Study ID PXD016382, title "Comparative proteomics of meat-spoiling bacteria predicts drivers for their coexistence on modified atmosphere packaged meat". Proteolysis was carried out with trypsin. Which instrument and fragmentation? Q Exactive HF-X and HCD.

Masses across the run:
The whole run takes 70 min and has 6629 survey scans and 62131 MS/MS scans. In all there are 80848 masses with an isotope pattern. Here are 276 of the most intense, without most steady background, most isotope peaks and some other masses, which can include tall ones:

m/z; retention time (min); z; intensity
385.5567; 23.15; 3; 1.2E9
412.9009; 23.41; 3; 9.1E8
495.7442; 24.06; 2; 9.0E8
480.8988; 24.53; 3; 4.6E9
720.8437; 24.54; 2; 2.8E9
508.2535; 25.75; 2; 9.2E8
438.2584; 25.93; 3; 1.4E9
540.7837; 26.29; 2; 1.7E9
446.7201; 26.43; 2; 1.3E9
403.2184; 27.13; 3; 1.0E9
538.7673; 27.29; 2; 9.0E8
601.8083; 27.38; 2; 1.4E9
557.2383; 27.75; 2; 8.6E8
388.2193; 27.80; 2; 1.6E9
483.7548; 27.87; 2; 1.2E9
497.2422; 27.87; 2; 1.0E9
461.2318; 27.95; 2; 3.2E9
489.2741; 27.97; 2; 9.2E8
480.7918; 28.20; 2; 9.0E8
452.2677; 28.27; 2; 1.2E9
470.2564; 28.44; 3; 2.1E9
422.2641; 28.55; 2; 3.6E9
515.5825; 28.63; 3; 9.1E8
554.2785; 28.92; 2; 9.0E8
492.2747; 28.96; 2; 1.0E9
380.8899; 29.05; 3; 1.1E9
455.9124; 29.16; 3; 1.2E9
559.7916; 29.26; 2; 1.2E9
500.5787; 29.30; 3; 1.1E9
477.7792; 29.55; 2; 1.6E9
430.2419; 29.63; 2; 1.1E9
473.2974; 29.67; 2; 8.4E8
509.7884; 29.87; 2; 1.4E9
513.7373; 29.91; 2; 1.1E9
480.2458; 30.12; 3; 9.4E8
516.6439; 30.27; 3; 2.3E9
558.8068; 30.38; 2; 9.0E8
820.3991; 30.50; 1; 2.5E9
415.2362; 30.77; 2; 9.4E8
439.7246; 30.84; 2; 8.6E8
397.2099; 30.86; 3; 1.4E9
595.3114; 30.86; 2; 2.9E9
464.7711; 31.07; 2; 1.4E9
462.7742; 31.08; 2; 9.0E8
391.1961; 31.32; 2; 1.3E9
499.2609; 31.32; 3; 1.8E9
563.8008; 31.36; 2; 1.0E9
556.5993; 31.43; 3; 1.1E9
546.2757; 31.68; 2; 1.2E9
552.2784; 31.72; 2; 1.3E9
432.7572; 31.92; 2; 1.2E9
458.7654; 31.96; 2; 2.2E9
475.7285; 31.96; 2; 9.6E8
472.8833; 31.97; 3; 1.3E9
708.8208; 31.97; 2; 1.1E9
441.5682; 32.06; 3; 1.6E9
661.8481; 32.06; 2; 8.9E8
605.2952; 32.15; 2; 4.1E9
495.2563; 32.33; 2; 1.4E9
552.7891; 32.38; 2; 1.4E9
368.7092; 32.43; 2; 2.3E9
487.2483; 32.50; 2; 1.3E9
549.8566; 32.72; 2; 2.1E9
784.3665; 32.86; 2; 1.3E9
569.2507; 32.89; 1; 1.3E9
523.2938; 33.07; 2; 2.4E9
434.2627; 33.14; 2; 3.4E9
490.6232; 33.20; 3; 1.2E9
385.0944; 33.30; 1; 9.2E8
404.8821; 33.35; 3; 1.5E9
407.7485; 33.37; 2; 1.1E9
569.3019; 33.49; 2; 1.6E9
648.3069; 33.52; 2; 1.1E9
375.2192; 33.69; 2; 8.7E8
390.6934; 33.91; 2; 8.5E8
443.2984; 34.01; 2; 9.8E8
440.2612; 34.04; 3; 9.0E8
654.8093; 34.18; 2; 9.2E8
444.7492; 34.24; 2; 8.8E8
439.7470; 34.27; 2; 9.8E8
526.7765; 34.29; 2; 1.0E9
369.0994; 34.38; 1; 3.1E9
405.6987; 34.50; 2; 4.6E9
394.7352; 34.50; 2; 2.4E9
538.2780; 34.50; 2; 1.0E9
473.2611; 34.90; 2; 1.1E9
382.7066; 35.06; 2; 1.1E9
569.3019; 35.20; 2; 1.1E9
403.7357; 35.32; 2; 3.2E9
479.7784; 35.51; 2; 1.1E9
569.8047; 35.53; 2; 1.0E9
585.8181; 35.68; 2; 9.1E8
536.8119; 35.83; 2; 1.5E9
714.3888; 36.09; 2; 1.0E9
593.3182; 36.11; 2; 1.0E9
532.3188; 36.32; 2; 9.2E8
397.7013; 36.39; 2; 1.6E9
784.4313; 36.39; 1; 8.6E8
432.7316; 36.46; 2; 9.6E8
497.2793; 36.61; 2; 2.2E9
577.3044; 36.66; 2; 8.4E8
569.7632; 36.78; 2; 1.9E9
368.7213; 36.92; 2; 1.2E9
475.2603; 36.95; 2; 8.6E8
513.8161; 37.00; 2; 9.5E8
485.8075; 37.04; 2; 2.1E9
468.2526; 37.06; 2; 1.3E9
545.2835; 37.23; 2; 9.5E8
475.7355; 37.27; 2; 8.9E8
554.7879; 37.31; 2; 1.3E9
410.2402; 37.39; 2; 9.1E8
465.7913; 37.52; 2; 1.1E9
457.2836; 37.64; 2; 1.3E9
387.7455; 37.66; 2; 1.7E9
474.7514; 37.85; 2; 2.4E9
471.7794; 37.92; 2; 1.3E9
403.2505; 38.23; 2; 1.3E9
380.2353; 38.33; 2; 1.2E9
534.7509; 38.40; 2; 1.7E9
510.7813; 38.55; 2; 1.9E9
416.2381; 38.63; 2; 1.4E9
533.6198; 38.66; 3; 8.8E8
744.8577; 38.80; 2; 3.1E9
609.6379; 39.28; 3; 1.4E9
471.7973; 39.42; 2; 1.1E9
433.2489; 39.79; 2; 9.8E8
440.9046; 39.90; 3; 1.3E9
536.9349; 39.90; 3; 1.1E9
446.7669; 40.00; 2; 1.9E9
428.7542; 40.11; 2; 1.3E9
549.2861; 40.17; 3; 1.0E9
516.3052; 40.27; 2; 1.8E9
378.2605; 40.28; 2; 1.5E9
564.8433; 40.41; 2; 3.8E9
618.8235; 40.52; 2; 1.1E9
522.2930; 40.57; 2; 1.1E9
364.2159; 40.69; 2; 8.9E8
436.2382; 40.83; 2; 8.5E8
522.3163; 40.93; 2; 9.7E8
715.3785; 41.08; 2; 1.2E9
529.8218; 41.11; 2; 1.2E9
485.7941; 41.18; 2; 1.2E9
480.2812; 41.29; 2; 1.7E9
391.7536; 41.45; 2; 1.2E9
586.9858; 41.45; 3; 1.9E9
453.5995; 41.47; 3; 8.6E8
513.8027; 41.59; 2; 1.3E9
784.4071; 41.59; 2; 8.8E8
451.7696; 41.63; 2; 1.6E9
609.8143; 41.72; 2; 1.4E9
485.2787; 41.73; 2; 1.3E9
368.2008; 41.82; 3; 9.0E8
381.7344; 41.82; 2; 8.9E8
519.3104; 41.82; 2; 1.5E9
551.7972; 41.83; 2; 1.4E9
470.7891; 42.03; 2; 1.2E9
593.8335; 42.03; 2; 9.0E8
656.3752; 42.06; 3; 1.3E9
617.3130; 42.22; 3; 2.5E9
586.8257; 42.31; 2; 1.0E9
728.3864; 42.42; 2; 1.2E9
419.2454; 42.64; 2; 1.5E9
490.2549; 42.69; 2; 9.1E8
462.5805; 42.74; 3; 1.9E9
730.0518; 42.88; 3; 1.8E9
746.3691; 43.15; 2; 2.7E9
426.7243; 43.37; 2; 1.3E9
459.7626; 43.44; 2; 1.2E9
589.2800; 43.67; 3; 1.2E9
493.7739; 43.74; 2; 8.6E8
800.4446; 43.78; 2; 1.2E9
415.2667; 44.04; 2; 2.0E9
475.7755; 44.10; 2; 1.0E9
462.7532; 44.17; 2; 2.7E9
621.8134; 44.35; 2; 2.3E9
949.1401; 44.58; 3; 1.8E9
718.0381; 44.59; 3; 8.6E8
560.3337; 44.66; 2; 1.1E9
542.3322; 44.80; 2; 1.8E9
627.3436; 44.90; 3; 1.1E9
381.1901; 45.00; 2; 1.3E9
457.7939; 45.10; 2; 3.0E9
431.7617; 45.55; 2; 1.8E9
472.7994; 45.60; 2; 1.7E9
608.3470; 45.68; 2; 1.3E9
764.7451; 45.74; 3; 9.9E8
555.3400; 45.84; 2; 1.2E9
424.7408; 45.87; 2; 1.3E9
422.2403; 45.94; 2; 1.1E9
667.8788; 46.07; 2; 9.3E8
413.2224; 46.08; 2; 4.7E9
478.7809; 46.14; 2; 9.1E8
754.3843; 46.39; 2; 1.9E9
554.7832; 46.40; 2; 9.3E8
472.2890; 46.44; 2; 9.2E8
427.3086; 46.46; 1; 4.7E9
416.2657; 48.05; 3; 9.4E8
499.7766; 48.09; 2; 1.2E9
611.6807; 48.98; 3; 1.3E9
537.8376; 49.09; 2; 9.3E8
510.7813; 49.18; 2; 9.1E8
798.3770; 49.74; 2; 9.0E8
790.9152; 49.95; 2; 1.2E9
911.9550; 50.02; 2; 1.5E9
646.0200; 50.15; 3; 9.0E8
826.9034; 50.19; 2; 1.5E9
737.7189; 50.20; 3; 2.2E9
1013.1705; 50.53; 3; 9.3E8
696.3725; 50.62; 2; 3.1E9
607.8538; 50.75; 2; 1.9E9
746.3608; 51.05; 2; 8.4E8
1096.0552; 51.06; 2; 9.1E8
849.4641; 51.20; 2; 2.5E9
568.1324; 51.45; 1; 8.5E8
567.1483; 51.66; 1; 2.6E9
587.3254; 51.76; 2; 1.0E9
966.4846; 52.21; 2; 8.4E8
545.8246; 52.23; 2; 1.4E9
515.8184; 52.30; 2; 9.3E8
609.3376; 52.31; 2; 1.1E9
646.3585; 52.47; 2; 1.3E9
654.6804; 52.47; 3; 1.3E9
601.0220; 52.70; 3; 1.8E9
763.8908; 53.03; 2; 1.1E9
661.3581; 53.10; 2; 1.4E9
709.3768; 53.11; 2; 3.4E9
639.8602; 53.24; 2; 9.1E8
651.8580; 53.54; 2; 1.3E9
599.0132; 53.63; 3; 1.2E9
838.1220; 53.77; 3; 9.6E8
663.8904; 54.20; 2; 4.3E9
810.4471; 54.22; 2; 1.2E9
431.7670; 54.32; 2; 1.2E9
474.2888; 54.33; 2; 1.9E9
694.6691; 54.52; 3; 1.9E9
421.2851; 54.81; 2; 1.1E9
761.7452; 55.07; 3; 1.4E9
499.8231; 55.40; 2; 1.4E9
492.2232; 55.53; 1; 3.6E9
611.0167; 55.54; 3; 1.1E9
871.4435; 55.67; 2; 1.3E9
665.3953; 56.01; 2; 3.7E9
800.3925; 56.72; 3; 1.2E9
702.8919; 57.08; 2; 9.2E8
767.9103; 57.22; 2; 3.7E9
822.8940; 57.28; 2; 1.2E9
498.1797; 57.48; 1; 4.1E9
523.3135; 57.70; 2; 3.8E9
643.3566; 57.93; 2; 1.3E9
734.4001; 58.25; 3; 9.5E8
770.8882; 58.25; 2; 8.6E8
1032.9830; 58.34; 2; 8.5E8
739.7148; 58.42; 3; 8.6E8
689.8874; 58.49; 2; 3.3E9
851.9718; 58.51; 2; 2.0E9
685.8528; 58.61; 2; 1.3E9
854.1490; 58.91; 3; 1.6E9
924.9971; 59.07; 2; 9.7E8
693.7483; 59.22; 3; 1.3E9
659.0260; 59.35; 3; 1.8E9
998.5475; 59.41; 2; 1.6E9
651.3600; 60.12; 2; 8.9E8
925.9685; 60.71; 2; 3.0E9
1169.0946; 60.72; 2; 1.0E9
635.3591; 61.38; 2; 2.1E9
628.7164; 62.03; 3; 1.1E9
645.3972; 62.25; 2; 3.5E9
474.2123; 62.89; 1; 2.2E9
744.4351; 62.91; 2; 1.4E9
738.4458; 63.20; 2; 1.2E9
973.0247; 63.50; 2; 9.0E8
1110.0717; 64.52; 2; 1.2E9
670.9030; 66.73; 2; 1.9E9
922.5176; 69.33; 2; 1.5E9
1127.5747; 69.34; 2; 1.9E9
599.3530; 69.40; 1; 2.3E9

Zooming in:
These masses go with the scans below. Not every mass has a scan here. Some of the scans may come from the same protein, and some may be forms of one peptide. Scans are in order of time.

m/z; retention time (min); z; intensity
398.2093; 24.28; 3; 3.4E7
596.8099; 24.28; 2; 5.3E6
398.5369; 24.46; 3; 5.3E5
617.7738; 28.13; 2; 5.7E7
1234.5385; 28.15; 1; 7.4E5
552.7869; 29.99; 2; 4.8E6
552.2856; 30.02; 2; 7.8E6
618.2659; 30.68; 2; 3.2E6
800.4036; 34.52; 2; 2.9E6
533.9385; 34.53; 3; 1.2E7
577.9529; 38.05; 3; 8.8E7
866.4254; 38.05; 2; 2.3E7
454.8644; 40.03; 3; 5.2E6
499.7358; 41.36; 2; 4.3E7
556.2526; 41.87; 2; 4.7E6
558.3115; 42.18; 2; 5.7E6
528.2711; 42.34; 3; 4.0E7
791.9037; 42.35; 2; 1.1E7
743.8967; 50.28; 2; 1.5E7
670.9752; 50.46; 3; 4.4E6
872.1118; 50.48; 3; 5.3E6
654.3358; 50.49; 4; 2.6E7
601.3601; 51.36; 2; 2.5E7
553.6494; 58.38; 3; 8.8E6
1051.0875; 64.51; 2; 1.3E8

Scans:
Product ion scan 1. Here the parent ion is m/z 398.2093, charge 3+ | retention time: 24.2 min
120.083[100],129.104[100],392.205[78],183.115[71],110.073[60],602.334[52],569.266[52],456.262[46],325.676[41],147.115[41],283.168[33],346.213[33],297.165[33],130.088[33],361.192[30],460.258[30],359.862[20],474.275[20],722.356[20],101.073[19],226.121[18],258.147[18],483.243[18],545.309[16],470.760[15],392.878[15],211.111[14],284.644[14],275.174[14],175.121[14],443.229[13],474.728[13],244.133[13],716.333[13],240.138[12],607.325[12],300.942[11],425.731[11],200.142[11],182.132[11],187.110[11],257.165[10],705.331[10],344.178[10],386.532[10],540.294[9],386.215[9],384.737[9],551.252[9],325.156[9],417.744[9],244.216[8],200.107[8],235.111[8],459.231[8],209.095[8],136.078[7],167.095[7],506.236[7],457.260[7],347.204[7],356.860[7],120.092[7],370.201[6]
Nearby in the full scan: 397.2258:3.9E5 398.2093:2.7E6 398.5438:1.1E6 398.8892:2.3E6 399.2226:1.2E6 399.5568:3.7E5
Sequence: QVDKDFNAQK
Probability: 0.99
Fragment annotation:
m/z 101.073: a1
m/z 120.083: imm. F
m/z 129.104: y1-H2O
m/z 130.088: y1-NH3
m/z 147.115: y1
m/z 200.107: internal AQ
m/z 200.142: a2
m/z 211.111: b2-NH3
m/z 244.133: internal DK
m/z 257.165: y2-H2O
m/z 258.147: y2-NH3
m/z 275.174: y2
m/z 284.644: b5-H2O^2
m/z 325.156: b3-H2O
m/z 346.213: y3
m/z 392.205: prec-H2O^3
m/z 425.731: y7^2
m/z 443.229: y4-NH3
m/z 460.258: y4
m/z 474.728: y8-NH3^2
m/z 483.243: y8^2
m/z 569.266: b5-NH3
m/z 607.325: y5
m/z 705.331: y6-NH3
m/z 716.333: b6-NH3
m/z 722.356: y6

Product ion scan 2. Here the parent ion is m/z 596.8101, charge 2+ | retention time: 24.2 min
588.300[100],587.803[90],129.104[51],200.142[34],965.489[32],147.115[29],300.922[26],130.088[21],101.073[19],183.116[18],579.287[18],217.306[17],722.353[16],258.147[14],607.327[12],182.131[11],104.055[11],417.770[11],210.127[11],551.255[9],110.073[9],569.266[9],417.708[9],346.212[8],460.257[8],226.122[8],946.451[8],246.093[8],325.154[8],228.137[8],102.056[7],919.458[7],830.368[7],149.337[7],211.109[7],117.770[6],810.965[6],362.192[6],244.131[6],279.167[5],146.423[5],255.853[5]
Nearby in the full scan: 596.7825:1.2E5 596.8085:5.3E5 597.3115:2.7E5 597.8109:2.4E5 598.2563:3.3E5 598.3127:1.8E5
The same neutral mass as scan 1, at another charge and at about the same time. Shared peaks include scan 1's y1, y3, y4, y5 and y6.
Sequence: QVDKDFNAQK
Probability: 0.99
Fragment annotation:
m/z 101.073: a1
m/z 129.104: y1-H2O
m/z 130.088: y1-NH3
m/z 147.115: y1
m/z 200.142: a2
m/z 210.127: b2-H2O
m/z 211.109: b2-NH3
m/z 228.137: b2
m/z 244.131: internal DK
m/z 258.147: y2-NH3
m/z 325.154: b3-H2O
m/z 346.212: y3
m/z 460.257: y4
m/z 569.266: b5-NH3
m/z 587.803: prec-H2O^2
m/z 588.300: prec-NH3^2
m/z 607.327: y5
m/z 722.353: y6
m/z 965.489: y8

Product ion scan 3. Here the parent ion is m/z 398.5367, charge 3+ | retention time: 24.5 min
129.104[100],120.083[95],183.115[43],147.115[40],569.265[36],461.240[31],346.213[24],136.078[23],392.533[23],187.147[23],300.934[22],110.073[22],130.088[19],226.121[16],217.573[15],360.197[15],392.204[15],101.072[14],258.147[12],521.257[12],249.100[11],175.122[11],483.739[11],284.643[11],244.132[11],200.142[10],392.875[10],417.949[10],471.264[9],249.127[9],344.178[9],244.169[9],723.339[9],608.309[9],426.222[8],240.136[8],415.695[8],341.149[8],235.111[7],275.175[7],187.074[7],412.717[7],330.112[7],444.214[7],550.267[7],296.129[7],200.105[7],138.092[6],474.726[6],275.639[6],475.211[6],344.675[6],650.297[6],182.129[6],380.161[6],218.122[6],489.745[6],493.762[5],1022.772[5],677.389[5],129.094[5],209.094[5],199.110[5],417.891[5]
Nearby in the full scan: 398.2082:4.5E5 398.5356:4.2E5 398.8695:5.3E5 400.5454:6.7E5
Relative to scan 1, the neutral mass is about 0.98 Da heavier. Shared peaks include scan 1's y1, y2 and y3. Shifted by that mass, divided by the ion's charge: that scan's y4 to 461.240, y5 to 608.309, y6 to 723.339, y7^2 to 426.222, y8^2 to 483.739.
Sequence: QVDKDFN(+0.98)AQK
Probability: 0.99
Fragment annotation:
m/z 101.072: a1
m/z 120.083: imm. F
m/z 129.104: y1-H2O
m/z 130.088: y1-NH3
m/z 138.092: y2^2
m/z 147.115: y1
m/z 187.074: internal N(+0.98)A
m/z 200.105: internal AQ
m/z 200.142: a2
m/z 244.132: internal DK
m/z 258.147: y2-NH3
m/z 275.175: y2
m/z 284.643: b5-H2O^2
m/z 346.213: y3
m/z 392.533: prec-H2O^3
m/z 415.695: b7-H2O^2
m/z 426.222: y7^2
m/z 444.214: y4-NH3
m/z 461.240: y4
m/z 471.264: b4
m/z 474.726: y8-H2O^2
m/z 483.739: y8^2
m/z 569.265: b5-NH3
m/z 608.309: y5
m/z 723.339: y6

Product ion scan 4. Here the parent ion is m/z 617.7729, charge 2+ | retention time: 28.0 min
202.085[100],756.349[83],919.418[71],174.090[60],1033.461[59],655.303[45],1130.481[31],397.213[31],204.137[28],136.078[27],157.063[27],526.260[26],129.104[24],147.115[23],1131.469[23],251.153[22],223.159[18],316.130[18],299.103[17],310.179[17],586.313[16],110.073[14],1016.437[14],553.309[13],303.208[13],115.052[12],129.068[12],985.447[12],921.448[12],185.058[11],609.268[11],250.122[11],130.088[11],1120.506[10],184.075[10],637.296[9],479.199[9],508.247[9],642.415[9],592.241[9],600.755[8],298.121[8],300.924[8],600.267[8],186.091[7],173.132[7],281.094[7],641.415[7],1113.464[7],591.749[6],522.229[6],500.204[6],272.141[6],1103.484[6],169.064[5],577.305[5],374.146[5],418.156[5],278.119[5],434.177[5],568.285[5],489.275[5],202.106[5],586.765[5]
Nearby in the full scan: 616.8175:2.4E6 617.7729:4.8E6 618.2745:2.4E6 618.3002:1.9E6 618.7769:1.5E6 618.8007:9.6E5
Sequence: NSNYTEESYK
Probability: 0.99
Fragment annotation:
m/z 129.104: y1-H2O
m/z 130.088: y1-NH3
m/z 136.078: imm. Y
m/z 147.115: y1
m/z 174.090: a2
m/z 184.075: b2-H2O
m/z 185.058: b2-NH3
m/z 202.085: b2
m/z 250.122: internal NY-CO
m/z 278.119: internal NY
m/z 298.121: b3-H2O
m/z 299.103: b3-NH3
m/z 310.179: y2
m/z 316.130: b3
m/z 397.213: y3
m/z 479.199: b4
m/z 508.247: y4-H2O
m/z 526.260: y4
m/z 637.296: y5-H2O
m/z 655.303: y5
m/z 756.349: y6
m/z 919.418: y7
m/z 1016.437: y8-NH3
m/z 1033.461: y8

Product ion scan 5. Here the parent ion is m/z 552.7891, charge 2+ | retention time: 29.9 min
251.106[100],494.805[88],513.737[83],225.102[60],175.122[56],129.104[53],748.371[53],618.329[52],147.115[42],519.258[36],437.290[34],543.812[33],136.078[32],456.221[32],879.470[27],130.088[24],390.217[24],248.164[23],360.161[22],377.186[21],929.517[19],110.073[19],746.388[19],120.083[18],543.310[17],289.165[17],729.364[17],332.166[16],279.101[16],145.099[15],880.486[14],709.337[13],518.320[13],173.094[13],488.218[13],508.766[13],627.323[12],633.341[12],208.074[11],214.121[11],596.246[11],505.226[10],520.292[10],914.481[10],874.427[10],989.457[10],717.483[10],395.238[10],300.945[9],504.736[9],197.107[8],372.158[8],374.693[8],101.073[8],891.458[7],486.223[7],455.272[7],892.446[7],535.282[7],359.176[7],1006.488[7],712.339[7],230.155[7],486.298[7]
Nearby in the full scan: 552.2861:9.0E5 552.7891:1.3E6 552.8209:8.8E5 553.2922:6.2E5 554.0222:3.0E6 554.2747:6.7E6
Sequence: SHNQELFTK as its M+1 isotope
Probability: 0.99
Fragment annotation:
m/z 101.073: imm. Q
m/z 110.073: imm. H
m/z 120.083: imm. F
m/z 129.104: y1-H2O
m/z 130.088: y1-NH3
m/z 147.115: y1
m/z 197.107: a2
m/z 225.102: b2
m/z 230.155: y2-H2O
m/z 248.164: y2
m/z 395.238: y3
m/z 508.766: y8^2
m/z 596.246: b5
m/z 709.337: b6
m/z 879.470: y7

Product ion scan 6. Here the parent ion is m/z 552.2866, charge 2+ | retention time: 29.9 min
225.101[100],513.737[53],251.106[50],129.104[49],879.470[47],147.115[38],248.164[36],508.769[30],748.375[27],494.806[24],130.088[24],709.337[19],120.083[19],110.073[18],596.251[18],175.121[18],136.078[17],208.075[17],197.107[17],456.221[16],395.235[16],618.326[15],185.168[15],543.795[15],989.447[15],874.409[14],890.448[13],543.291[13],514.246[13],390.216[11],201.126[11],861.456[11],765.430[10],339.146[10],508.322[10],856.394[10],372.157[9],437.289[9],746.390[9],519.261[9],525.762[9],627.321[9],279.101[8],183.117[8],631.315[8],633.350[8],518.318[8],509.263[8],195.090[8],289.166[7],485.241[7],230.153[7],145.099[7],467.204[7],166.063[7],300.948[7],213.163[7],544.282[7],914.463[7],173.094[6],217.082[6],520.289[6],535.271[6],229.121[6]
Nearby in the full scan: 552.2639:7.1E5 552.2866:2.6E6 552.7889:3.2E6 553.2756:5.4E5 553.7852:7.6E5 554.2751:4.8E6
Sequence: SHNQELFTK
Probability: 0.99
Fragment annotation:
m/z 110.073: imm. H
m/z 120.083: imm. F
m/z 129.104: y1-H2O
m/z 130.088: y1-NH3
m/z 147.115: y1
m/z 197.107: a2
m/z 225.101: b2
m/z 230.153: y2-H2O
m/z 248.164: y2
m/z 339.146: b3
m/z 372.157: internal NQE
m/z 395.235: y3
m/z 467.204: b4
m/z 485.241: internal NQEL
m/z 508.322: y4
m/z 508.769: y8^2
m/z 596.251: b5
m/z 709.337: b6
m/z 765.430: y6
m/z 861.456: y7-H2O
m/z 879.470: y7

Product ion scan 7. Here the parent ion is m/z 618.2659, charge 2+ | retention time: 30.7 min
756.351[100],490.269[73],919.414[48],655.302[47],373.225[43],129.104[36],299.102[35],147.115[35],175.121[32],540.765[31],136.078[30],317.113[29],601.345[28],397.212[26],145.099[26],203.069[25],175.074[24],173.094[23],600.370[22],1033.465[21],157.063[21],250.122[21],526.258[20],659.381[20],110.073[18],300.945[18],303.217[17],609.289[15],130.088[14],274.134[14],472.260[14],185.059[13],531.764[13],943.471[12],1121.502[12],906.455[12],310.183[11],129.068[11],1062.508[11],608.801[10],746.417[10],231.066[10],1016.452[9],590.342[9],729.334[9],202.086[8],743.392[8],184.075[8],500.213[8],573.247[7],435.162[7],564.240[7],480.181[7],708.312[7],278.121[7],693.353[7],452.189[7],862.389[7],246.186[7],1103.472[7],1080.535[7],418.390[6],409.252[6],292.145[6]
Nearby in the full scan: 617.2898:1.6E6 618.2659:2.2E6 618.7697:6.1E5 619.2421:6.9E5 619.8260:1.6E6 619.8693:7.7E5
Compared with scan 4, this peptide measures about 0.99 Da heavier. Recurring here: that scan's y1, y2, y3, y4, y5, y6, y7 and y8. Moved by the same mass: that scan's b2 to 203.069, b3 to 317.113, b4 to 480.181.
Sequence: N(+0.98)SNYTEESYK
Probability: 0.95
Fragment annotation:
m/z 129.104: y1-H2O
m/z 130.088: y1-NH3
m/z 136.078: imm. Y
m/z 147.115: y1
m/z 175.074: a2
m/z 185.059: b2-H2O
m/z 203.069: b2
m/z 299.102: b3-H2O
m/z 310.183: y2
m/z 317.113: b3
m/z 397.212: y3
m/z 480.181: b4
m/z 526.258: y4
m/z 655.302: y5
m/z 756.351: y6
m/z 919.414: y7
m/z 1033.465: y8
m/z 1103.472: y9-NH3

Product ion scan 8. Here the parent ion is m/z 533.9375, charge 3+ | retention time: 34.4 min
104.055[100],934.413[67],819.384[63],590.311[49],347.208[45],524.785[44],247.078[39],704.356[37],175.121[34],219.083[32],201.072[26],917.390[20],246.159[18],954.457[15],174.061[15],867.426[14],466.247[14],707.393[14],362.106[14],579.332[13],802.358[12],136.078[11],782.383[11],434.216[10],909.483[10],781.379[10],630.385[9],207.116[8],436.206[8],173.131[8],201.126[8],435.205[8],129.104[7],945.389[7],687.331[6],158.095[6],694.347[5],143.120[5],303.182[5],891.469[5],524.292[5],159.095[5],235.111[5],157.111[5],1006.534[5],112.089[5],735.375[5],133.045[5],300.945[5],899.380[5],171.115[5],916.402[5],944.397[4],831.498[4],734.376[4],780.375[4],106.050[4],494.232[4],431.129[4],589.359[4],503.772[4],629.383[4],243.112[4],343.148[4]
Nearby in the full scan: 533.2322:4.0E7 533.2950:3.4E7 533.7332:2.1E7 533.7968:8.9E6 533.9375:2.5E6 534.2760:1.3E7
Sequence: unidentified

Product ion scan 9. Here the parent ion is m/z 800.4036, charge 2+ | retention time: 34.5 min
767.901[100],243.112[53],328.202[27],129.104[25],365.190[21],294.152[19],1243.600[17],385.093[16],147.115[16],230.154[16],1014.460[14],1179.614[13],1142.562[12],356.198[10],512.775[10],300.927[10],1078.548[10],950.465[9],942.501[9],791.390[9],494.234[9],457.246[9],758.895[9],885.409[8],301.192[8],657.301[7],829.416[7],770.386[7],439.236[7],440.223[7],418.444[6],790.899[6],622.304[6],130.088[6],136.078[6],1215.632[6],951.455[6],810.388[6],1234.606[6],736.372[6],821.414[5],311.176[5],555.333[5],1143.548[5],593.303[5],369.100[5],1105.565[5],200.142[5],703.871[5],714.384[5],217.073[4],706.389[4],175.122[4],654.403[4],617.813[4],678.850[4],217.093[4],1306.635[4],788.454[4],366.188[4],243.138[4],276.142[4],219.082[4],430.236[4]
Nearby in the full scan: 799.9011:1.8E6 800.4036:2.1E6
Sequence: AGNITKEDLYEAM(+15.99)K as its M+1 isotope
Probability: 0.99
Fragment annotation:
m/z 129.104: y1-H2O
m/z 130.088: y1-NH3
m/z 136.078: imm. Y
m/z 147.115: y1
m/z 219.082: internal AM(+15.99)
m/z 230.154: y2-CH4SO
m/z 243.112: b3
m/z 276.142: y2-H2O
m/z 294.152: y2
m/z 301.192: y3-CH4SO
m/z 328.202: a4
m/z 356.198: b4
m/z 365.190: y3
m/z 430.236: y4-CH4SO
m/z 439.236: b5-H2O
m/z 440.223: b5-NH3
m/z 457.246: b5
m/z 494.234: y4
m/z 593.303: y5-CH4SO
m/z 617.813: b11^2
m/z 622.304: y10^2
m/z 657.301: y5
m/z 678.850: y11^2
m/z 706.389: y6-CH4SO
m/z 714.384: b7
m/z 767.901: prec-CH4SO^2
m/z 770.386: y6
m/z 790.899: prec-H2O^2
m/z 791.390: prec-NH3^2
m/z 821.414: y7-CH4SO
m/z 829.416: b8
m/z 885.409: y7
m/z 942.501: b9
m/z 950.465: y8-CH4SO
m/z 1014.460: y8
m/z 1105.565: b10
m/z 1142.562: y9
m/z 1234.606: b11
m/z 1243.600: y10

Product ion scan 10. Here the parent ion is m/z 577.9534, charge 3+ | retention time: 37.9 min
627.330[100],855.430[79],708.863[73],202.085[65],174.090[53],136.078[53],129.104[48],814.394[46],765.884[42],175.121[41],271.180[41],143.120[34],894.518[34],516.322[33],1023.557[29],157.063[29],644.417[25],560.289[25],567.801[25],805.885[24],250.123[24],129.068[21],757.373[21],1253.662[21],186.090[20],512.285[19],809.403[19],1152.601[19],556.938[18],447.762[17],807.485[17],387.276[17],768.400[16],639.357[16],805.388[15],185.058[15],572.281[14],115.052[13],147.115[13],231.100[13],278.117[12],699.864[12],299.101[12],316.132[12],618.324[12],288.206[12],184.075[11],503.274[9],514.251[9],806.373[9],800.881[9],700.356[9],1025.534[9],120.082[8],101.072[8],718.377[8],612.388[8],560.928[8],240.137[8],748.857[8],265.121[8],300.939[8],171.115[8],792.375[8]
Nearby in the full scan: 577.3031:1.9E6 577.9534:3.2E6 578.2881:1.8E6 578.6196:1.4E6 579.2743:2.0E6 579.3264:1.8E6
Against scan 4, this peptide measures about 497.31 Da heavier. The peaks in common include scan 4's b2 and b3. Shifted by that mass: scan 4's y1 to 644.417 (y5 here), y2 to 807.485 (y6 here), y3 to 894.518 (y7 here), y4 to 1023.557 (y8 here), y5 to 1152.601 (y9 here).
Sequence: NSNYTEESYKEVIR
Probability: 0.99
Fragment annotation:
m/z 136.078: imm. Y
m/z 174.090: a2
m/z 175.121: y1
m/z 184.075: b2-H2O
m/z 185.058: b2-NH3
m/z 202.085: b2
m/z 231.100: internal TE
m/z 250.123: internal NY-CO
m/z 265.121: internal YT
m/z 271.180: y2-NH3
m/z 278.117: internal NY
m/z 288.206: y2
m/z 299.101: b3-NH3
m/z 316.132: b3
m/z 387.276: y3
m/z 447.762: y7^2
m/z 503.274: y8-H2O^2
m/z 512.285: y8^2
m/z 516.322: y4
m/z 567.801: y9-H2O^2
m/z 572.281: prec-NH3^3
m/z 618.324: y10-H2O^2
m/z 627.330: y10^2
m/z 644.417: y5
m/z 699.864: y11-H2O^2
m/z 700.356: y11-NH3^2
m/z 708.863: y11^2
m/z 757.373: y12-NH3^2
m/z 765.884: y12^2
m/z 800.881: y13-NH3^2
m/z 807.485: y6
m/z 809.403: y13^2
m/z 894.518: y7
m/z 1023.557: y8
m/z 1152.601: y9
m/z 1253.662: y10

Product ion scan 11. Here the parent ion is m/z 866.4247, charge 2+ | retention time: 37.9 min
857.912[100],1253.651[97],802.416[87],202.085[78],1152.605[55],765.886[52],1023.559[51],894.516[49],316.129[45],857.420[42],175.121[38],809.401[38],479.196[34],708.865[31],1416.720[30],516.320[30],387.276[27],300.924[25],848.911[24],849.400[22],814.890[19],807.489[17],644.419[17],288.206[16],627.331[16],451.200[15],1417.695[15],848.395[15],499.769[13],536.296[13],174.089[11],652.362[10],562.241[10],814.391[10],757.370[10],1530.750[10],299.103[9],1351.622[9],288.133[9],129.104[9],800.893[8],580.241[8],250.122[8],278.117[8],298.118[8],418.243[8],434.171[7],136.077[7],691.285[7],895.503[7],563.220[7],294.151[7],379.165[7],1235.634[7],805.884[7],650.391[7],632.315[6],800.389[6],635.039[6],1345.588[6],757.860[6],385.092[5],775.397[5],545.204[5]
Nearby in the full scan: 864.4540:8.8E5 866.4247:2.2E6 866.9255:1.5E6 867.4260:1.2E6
The same neutral mass as scan 10, at another charge and at about the same time. Shared peaks include that scan's y7, y8, y9, y10, y10^2, y11^2, y12^2 and y13^2.
Sequence: NSNYTEESYKEVIR
Probability: 0.99
Fragment annotation:
m/z 136.077: imm. Y
m/z 174.089: a2
m/z 175.121: y1
m/z 202.085: b2
m/z 250.122: internal NY-CO
m/z 278.117: internal NY
m/z 288.133: a3
m/z 288.206: y2
m/z 298.118: b3-H2O
m/z 299.103: b3-NH3
m/z 316.129: b3
m/z 379.165: internal NYT
m/z 387.276: y3
m/z 451.200: a4
m/z 479.196: b4
m/z 516.320: y4
m/z 563.220: b5-NH3
m/z 580.241: b5
m/z 627.331: y10^2
m/z 644.419: y5
m/z 708.865: y11^2
m/z 757.370: y12-NH3^2
m/z 765.886: y12^2
m/z 800.389: y13-H2O^2
m/z 800.893: y13-NH3^2
m/z 807.489: y6
m/z 809.401: y13^2
m/z 857.420: prec-H2O^2
m/z 857.912: prec-NH3^2
m/z 894.516: y7
m/z 1023.559: y8
m/z 1152.605: y9
m/z 1235.634: y10-H2O
m/z 1253.651: y10
m/z 1416.720: y11
m/z 1530.750: y12

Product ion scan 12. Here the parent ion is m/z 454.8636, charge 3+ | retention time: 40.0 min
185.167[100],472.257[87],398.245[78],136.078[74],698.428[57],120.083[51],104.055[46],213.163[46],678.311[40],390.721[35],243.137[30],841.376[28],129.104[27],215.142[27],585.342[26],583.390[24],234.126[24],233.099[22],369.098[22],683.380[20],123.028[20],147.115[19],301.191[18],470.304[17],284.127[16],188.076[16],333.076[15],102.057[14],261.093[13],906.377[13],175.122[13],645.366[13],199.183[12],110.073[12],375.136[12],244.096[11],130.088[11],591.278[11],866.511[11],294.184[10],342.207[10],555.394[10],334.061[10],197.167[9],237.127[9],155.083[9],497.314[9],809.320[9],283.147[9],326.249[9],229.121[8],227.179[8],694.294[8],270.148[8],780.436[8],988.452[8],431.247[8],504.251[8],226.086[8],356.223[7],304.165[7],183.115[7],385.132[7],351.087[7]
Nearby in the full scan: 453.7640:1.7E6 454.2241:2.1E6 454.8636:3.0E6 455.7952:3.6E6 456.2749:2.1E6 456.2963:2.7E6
Sequence: MENFYSC(+57.02)HFK
Probability: 0.99
Fragment annotation:
m/z 102.057: imm. E
m/z 104.055: imm. M
m/z 110.073: imm. H
m/z 120.083: imm. F
m/z 129.104: y1-H2O
m/z 130.088: y1-NH3
m/z 136.078: imm. Y
m/z 147.115: y1
m/z 233.099: a2
m/z 261.093: b2
m/z 294.184: y2
m/z 375.136: b3
m/z 385.132: internal SC(+57.02)H
m/z 431.247: y3
m/z 591.278: y4
m/z 678.311: y5
m/z 841.376: y6
m/z 988.452: y7
Probably mixed in: VIILPNNK [z=2] - b2 213.163, b3 326.249, y4 472.257, y5 585.342, y6 698.428

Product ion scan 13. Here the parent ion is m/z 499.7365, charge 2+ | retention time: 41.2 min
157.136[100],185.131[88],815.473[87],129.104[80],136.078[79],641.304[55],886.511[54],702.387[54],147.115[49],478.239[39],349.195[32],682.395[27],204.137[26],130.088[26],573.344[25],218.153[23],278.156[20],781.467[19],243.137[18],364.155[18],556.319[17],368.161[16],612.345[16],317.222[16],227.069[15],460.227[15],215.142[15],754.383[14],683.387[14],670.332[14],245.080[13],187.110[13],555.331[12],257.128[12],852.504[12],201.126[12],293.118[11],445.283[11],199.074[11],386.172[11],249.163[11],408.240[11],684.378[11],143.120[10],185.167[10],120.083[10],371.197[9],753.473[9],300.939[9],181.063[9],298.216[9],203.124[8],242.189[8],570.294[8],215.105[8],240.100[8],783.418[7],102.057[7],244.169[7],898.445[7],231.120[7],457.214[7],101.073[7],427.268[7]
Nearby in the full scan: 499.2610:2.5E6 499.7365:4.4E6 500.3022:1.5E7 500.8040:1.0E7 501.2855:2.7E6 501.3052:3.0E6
Sequence: EDLYEAMK
Probability: 0.99
Fragment annotation:
m/z 102.057: a1
m/z 129.104: y1-H2O
m/z 130.088: y1-NH3
m/z 136.078: imm. Y
m/z 147.115: y1
m/z 227.069: b2-H2O
m/z 245.080: b2
m/z 278.156: y2
m/z 349.195: y3
m/z 364.155: internal YEA
m/z 460.227: y4-H2O
m/z 478.239: y4
m/z 641.304: y5
m/z 754.383: y6
Probably mixed in: LALEQQLKG [z=2] - b2 185.131, y2 204.137, b3 298.216, y3 317.222, y4 445.283, y5 573.344, y6 702.387, y7 815.473, y8 886.511

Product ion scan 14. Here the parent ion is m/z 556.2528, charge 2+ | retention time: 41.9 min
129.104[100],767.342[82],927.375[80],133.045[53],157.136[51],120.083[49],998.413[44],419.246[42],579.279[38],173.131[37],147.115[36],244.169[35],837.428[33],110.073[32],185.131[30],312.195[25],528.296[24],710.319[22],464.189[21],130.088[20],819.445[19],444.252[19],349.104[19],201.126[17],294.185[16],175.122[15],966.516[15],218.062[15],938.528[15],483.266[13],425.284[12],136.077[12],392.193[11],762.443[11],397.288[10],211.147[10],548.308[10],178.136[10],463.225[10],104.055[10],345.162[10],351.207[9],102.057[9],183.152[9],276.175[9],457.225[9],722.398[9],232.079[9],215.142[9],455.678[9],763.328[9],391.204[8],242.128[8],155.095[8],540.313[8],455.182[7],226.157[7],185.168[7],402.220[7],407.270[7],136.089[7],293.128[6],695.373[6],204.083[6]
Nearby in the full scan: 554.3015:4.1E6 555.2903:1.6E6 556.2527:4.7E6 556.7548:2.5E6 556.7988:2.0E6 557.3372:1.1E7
Sequence: IAC(+57.02)GMC(+57.02)PFR
Probability: 0.99
Fragment annotation:
m/z 104.055: imm. M
m/z 120.083: imm. F
m/z 133.045: imm. C(cam)
m/z 157.136: a2
m/z 175.122: y1
m/z 185.131: b2
m/z 345.162: b3
m/z 349.104: internal C(+57.02)GM
m/z 402.220: y3-NH3
m/z 419.246: y3
m/z 455.678: y7-NH3^2
m/z 464.189: y7^2
m/z 579.279: y4
m/z 710.319: y5
m/z 767.342: y6
m/z 927.375: y7
m/z 998.413: y8

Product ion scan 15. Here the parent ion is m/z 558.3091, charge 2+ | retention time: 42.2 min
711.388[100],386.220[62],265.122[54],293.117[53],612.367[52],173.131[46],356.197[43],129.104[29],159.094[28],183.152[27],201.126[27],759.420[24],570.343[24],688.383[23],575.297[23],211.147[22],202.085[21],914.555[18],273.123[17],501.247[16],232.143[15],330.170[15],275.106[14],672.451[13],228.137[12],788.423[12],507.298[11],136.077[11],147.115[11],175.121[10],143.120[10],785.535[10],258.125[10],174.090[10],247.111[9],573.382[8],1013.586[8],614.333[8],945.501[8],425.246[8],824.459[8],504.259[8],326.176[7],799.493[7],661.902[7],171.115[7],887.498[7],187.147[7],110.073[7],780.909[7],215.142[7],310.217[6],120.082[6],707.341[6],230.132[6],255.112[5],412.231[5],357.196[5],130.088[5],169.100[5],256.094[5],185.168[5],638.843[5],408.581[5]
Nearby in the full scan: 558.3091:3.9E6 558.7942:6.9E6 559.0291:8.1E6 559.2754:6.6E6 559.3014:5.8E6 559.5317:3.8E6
Sequence: VAWALANQSR
Probability: 0.90
Fragment annotation:
m/z 143.120: a2
m/z 159.094: imm. W
m/z 171.115: b2
m/z 175.121: y1
m/z 357.196: b3
m/z 504.259: y4
m/z 575.297: y5
m/z 688.383: y6
m/z 759.420: y7
m/z 945.501: y8
Probably mixed in: SLEIVANLKK [z=2] - y1 147.115, b2 201.126, b3 330.170, y5 573.382, y6 672.451, y7 785.535

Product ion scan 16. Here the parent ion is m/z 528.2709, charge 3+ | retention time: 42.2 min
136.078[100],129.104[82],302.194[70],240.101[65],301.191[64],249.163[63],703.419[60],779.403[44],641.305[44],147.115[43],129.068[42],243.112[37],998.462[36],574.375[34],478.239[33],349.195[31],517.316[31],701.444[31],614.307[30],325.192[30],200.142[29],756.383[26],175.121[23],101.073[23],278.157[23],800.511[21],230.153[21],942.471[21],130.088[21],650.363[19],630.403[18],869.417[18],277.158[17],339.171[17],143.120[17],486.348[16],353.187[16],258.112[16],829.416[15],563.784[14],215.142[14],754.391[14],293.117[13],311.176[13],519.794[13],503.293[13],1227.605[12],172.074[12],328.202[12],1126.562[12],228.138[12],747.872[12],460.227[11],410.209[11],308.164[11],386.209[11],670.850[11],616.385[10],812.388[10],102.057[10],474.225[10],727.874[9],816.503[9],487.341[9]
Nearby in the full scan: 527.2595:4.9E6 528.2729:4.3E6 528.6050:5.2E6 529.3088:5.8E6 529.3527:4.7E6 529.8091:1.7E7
Relative to scan 13, the neutral mass is about 584.33 Da heavier. Recurring here: that scan's y1, y2, y3, y4, y5 and y6. Moved by the same mass: scan 13's b2 to 829.416 (b8 here).
Sequence: AGNITKEDLYEAMK
Probability: 0.99
Fragment annotation:
m/z 101.073: a2
m/z 102.057: imm. E
m/z 129.068: b2
m/z 129.104: y1-H2O
m/z 130.088: y1-NH3
m/z 136.078: imm. Y
m/z 147.115: y1
m/z 172.074: internal GN
m/z 200.142: internal NI-CO
m/z 215.142: internal IT
m/z 228.138: internal NI
m/z 230.153: internal TK
m/z 243.112: b3
m/z 249.163: internal LY-CO
m/z 277.158: internal LY
m/z 278.157: y2
m/z 293.117: internal YE
m/z 339.171: b4-NH3
m/z 349.195: y3
m/z 386.209: internal GNIT
m/z 460.227: y4-H2O
m/z 474.225: internal TKED
m/z 478.239: y4
m/z 563.784: y9^2
m/z 614.307: y10^2
m/z 641.305: y5
m/z 670.850: y11^2
m/z 727.874: y12^2
m/z 747.872: y13-NH3^2
m/z 754.391: y6
m/z 756.383: y13^2
m/z 812.388: b8-NH3
m/z 829.416: b8
m/z 869.417: y7
m/z 998.462: y8
m/z 1126.562: y9
m/z 1227.605: y10

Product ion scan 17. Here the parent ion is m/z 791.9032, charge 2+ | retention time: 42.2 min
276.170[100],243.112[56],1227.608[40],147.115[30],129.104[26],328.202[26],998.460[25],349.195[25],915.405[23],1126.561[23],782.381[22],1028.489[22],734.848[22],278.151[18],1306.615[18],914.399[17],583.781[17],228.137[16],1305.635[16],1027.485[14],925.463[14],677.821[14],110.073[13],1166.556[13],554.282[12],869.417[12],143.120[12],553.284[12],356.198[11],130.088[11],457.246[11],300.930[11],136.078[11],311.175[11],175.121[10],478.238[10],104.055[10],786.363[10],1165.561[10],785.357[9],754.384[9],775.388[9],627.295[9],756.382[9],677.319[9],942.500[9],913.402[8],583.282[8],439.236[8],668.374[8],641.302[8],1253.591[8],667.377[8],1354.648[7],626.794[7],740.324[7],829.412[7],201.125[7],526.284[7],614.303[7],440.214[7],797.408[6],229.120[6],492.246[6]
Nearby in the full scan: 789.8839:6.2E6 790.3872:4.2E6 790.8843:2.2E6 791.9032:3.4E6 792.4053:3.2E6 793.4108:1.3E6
Same neutral mass as scan 16, in a different charge state and at about the same time. Recurring here: scan 16's y5, y6, y7, y8, y9, y10, y10^2 and y13^2.
Sequence: AGNITKEDLYEAMK
Probability: 0.99
Fragment annotation:
m/z 104.055: imm. M
m/z 129.104: y1-H2O
m/z 130.088: y1-NH3
m/z 136.078: imm. Y
m/z 147.115: y1
m/z 201.125: internal DL-CO
m/z 228.137: internal NI
m/z 229.120: internal DL
m/z 243.112: b3
m/z 278.151: y2
m/z 328.202: a4
m/z 349.195: y3
m/z 356.198: b4
m/z 439.236: b5-H2O
m/z 440.214: b5-NH3
m/z 457.246: b5
m/z 478.238: y4
m/z 553.284: b10^2
m/z 614.303: y10^2
m/z 641.302: y5
m/z 754.384: y6
m/z 756.382: y13^2
m/z 829.412: b8
m/z 869.417: y7
m/z 925.463: b9-NH3
m/z 942.500: b9
m/z 998.460: y8
m/z 1126.561: y9
m/z 1227.608: y10
m/z 1305.635: b12

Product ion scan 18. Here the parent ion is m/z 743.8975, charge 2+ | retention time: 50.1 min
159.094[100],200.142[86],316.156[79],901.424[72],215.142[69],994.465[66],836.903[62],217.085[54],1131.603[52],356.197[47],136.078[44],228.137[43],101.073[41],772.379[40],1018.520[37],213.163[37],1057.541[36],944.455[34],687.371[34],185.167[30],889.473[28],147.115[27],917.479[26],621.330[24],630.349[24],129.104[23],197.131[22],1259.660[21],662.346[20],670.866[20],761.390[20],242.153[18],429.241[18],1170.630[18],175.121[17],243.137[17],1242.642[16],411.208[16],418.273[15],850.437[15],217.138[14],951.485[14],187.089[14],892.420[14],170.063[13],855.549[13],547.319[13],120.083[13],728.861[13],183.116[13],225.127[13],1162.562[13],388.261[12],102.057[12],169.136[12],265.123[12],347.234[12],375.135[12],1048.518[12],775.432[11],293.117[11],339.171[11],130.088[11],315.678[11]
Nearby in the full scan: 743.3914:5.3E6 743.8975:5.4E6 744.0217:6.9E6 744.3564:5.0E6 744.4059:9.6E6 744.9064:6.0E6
Sequence: NLQLENLDEASLK
Probability: 0.90
Fragment annotation:
m/z 101.073: imm. Q
m/z 102.057: imm. E
m/z 129.104: y1-H2O
m/z 130.088: y1-NH3
m/z 147.115: y1
m/z 200.142: a2
m/z 228.137: b2
m/z 339.171: b3-NH3
m/z 347.234: y3
m/z 356.197: b3
m/z 418.273: y4
m/z 547.319: y5
m/z 621.330: y11-H2O^2
m/z 662.346: y6
m/z 775.432: y7
m/z 889.473: y8
m/z 1018.520: y9
m/z 1131.603: y10
m/z 1242.642: y11-NH3
m/z 1259.660: y11

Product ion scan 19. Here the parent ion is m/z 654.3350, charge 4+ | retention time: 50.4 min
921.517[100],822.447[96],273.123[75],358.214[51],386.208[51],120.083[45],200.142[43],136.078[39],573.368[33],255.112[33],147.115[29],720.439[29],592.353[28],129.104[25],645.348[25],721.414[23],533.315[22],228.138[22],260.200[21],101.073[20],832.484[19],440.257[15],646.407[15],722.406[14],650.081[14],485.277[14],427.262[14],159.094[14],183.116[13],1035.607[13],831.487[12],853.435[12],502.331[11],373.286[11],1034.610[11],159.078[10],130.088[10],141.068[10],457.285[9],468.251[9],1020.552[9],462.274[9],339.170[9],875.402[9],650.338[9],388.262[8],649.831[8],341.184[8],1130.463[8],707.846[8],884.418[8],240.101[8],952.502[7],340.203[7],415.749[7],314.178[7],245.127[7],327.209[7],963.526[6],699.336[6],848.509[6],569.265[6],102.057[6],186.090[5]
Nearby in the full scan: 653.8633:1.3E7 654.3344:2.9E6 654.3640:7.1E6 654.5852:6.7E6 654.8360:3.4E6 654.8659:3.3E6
Sequence: QVDKDFNAQKEQYGDQFAELLK
Probability: 0.90
Fragment annotation:
m/z 101.073: a1
m/z 102.057: imm. E
m/z 120.083: imm. F
m/z 129.104: y1-H2O
m/z 130.088: y1-NH3
m/z 136.078: imm. Y
m/z 147.115: y1
m/z 200.142: a2
m/z 228.138: b2
m/z 260.200: y2
m/z 314.178: internal AEL
m/z 373.286: y3
m/z 415.749: y7-H2O^2
m/z 427.262: internal AELL
m/z 502.331: y4
m/z 569.265: b5-NH3
m/z 573.368: y5
m/z 649.831: prec-H2O^4
m/z 650.081: prec-NH3^4
m/z 650.338: prec-NH3^4+i
m/z 707.846: b12-NH3^2
m/z 720.439: y6
m/z 875.402: b15-NH3^2
m/z 963.526: y8
m/z 1020.552: y9
Probably mixed in: GTNIVTEGFQLK [z=2] - b2 159.078, b3 273.123, b4 386.208, y3 388.262, b5 485.277, y5 592.353, y7 822.447, y8 921.517, y9 1034.610

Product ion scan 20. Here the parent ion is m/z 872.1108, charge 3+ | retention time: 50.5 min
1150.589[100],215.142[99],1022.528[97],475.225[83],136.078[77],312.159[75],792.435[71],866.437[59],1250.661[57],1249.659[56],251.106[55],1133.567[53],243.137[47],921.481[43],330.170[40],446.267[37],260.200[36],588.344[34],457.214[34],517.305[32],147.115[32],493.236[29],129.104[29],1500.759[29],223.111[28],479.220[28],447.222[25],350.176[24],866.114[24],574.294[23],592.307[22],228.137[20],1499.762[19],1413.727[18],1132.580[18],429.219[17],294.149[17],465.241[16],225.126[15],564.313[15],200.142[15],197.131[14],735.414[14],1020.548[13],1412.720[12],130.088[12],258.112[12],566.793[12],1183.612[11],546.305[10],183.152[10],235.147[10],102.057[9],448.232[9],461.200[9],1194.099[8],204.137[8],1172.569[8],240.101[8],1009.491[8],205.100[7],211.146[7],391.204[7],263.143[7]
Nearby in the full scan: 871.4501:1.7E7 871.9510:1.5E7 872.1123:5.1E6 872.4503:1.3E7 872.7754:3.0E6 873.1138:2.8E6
Same neutral mass as scan 19, at another charge and at about the same time. Recurring here: scan 19's b2, y1, y2 and y9.
Sequence: QVDKDFNAQKEQYGDQFAELLK
Probability: 0.60
Fragment annotation:
m/z 102.057: imm. E
m/z 129.104: y1-H2O
m/z 130.088: y1-NH3
m/z 136.078: imm. Y
m/z 147.115: y1
m/z 200.142: a2
m/z 228.137: b2
m/z 260.200: y2
m/z 592.307: y10^2
m/z 866.114: prec-H2O^3
m/z 866.437: prec-NH3^3
m/z 1020.548: y9
m/z 1183.612: y10
m/z 1194.099: y20^2
Probably mixed in: EISYVQTEGFAAGELK [z=2] - b2 243.137, b3 330.170, y4 446.267, b4 493.236, y5 517.305, y6 588.344, y7 735.414, y8 792.435, y9 921.481, y10 1022.528, y11 1150.589, y12 1249.659, y13 1412.720, y14 1499.762

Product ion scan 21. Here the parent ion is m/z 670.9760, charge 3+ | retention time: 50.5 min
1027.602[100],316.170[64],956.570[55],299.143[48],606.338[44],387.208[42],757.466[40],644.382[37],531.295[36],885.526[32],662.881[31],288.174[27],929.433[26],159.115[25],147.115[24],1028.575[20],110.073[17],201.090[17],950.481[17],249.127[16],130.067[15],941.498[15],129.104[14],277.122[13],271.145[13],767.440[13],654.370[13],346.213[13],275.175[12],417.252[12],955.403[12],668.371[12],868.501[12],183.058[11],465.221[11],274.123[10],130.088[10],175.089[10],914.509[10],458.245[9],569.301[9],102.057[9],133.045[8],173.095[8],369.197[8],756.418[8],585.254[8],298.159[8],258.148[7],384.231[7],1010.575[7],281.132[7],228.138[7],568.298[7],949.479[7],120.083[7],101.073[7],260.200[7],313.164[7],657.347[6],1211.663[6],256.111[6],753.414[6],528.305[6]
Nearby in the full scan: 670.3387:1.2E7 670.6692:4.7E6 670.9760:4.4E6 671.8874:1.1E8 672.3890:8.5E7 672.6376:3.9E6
Sequence: none found

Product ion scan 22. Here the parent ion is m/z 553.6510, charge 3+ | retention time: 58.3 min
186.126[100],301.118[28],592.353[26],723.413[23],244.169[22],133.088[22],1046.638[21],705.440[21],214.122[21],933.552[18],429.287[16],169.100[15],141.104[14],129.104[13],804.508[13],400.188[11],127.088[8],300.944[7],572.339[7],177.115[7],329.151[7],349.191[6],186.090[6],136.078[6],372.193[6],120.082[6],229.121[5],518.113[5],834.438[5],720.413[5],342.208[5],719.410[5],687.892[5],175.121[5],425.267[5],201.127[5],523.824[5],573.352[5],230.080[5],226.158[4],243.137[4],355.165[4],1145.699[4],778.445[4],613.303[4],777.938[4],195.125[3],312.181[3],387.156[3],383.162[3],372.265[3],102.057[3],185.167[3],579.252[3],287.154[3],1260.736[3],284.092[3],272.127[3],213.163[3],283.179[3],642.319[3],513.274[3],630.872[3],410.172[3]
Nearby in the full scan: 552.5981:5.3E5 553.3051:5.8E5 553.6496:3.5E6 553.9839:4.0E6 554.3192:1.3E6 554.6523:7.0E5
Sequence: NVANDVLEVLYGKPK
Probability: 0.99
Fragment annotation:
m/z 102.057: imm. E
m/z 129.104: y1-H2O
m/z 136.078: imm. Y
m/z 185.167: internal VL-CO
m/z 186.090: internal AN
m/z 186.126: a2
m/z 201.127: internal EV-CO
m/z 213.163: internal VL
m/z 214.122: b2
m/z 226.158: y2-H2O
m/z 229.121: internal EV
m/z 230.080: internal ND
m/z 243.137: internal LE
m/z 244.169: y2
m/z 283.179: internal GKP
m/z 301.118: internal AND
m/z 329.151: internal NDV
m/z 342.208: internal VLE
m/z 349.191: internal YGK
m/z 372.265: y3
m/z 400.188: internal VAND
m/z 429.287: y4
m/z 523.824: y9^2
m/z 573.352: y10^2
m/z 592.353: y5
m/z 613.303: b6
m/z 630.872: y11^2
m/z 687.892: y12^2
m/z 705.440: y6
m/z 723.413: y13^2
m/z 804.508: y7
m/z 933.552: y8
m/z 1046.638: y9
m/z 1145.699: y10
m/z 1260.736: y11

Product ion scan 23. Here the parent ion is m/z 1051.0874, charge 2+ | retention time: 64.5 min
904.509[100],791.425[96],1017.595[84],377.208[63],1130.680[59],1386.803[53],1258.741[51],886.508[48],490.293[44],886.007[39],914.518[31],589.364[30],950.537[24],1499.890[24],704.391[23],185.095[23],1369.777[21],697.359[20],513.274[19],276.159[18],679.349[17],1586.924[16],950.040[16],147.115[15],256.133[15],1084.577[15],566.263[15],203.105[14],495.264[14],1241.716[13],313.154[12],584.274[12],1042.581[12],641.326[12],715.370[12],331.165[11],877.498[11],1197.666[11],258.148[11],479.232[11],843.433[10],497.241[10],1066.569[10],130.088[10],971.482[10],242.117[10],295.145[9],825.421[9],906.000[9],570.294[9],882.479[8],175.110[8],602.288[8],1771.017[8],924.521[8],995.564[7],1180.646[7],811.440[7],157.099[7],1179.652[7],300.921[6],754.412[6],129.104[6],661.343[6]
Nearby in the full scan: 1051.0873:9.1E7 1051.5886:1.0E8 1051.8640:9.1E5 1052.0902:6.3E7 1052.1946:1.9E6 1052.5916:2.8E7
Sequence: TTAGPSSLQQLIISDVLTEK
Probability: 0.99
Fragment annotation:
m/z 129.104: y1-H2O
m/z 130.088: y1-NH3
m/z 147.115: y1
m/z 175.110: a2
m/z 185.095: b2-H2O
m/z 203.105: b2
m/z 242.117: internal GPS
m/z 256.133: b3-H2O
m/z 258.148: y2-H2O
m/z 276.159: y2
m/z 313.154: b4-H2O
m/z 331.165: b4
m/z 377.208: y3
m/z 490.293: y4
m/z 497.241: b6-H2O
m/z 513.274: internal PSSLQ
m/z 584.274: b7-H2O
m/z 589.364: y5
m/z 602.288: b7
m/z 697.359: b8-H2O
m/z 704.391: y6
m/z 715.370: b8
m/z 791.425: y7
m/z 825.421: b9-H2O
m/z 843.433: b9
m/z 877.498: y16-NH3^2
m/z 886.007: y16^2
m/z 886.508: y16^2+i
m/z 904.509: y8
m/z 906.000: y17-NH3^2
m/z 914.518: y17^2
m/z 950.040: y18^2
m/z 950.537: y18^2+i
m/z 1017.595: y9
m/z 1042.581: prec-NH3^2
m/z 1066.569: b11-H2O
m/z 1084.577: b11
m/z 1130.680: y10
m/z 1179.652: b12-H2O
m/z 1180.646: b12-NH3
m/z 1197.666: b12
m/z 1241.716: y11-NH3
m/z 1258.741: y11
m/z 1369.777: y12-NH3
m/z 1386.803: y12
m/z 1499.890: y13
m/z 1586.924: y14
m/z 1771.017: y16

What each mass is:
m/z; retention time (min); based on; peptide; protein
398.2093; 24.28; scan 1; QVDKDFNAQK; prsA
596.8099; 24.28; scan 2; QVDKDFNAQK; prsA
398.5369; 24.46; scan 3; QVDKDFN(+0.98)AQK; prsA
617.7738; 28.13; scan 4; NSNYTEESYK; prsA
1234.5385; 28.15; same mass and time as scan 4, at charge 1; NSNYTEESYK; prsA
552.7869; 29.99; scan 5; SHNQELFTK as its M+1 isotope; addB
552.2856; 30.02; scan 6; SHNQELFTK; addB
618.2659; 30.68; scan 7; N(+0.98)SNYTEESYK; prsA
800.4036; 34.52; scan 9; AGNITKEDLYEAM(+15.99)K as its M+1 isotope; prsA
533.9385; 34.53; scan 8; unknown; -
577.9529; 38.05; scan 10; NSNYTEESYKEVIR; prsA
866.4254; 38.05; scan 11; NSNYTEESYKEVIR; prsA
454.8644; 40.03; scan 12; MENFYSC(+57.02)HFK; addB
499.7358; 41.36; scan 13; EDLYEAMK; prsA
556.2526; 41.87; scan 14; IAC(+57.02)GMC(+57.02)PFR; addB
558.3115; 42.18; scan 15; VAWALANQSR; addB
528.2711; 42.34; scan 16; AGNITKEDLYEAMK; prsA
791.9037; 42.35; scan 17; AGNITKEDLYEAMK; prsA
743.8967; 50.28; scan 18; NLQLENLDEASLK; addB
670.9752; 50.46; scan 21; unknown; -
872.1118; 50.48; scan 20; QVDKDFNAQKEQYGDQFAELLK (uncertain); prsA, if the peptide is right
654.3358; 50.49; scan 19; QVDKDFNAQKEQYGDQFAELLK; prsA
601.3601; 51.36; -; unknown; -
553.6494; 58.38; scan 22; NVANDVLEVLYGKPK; addB
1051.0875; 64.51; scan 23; TTAGPSSLQQLIISDVLTEK; prsA

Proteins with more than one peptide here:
- Scans 1, 2, 3, 4, 7, 9, 10, 11, 13, 16, 17, 19 and 23: 7 peptides of Foldase protein PrsA (prsA, A0AAW9K647). These scans cover residues 31-64 and 73-108 of its 313 residues. Scan 20 may belong here too.
- Scans 5, 6, 12, 14, 15, 18 and 22: 6 peptides of Helicase-exonuclease AddAB subunit AddB (addB, A0AAW9K0A0). These scans cover residues 833-842, 883-910, 934-943, 1131-1139 and 1161-1169 of its 1206 residues.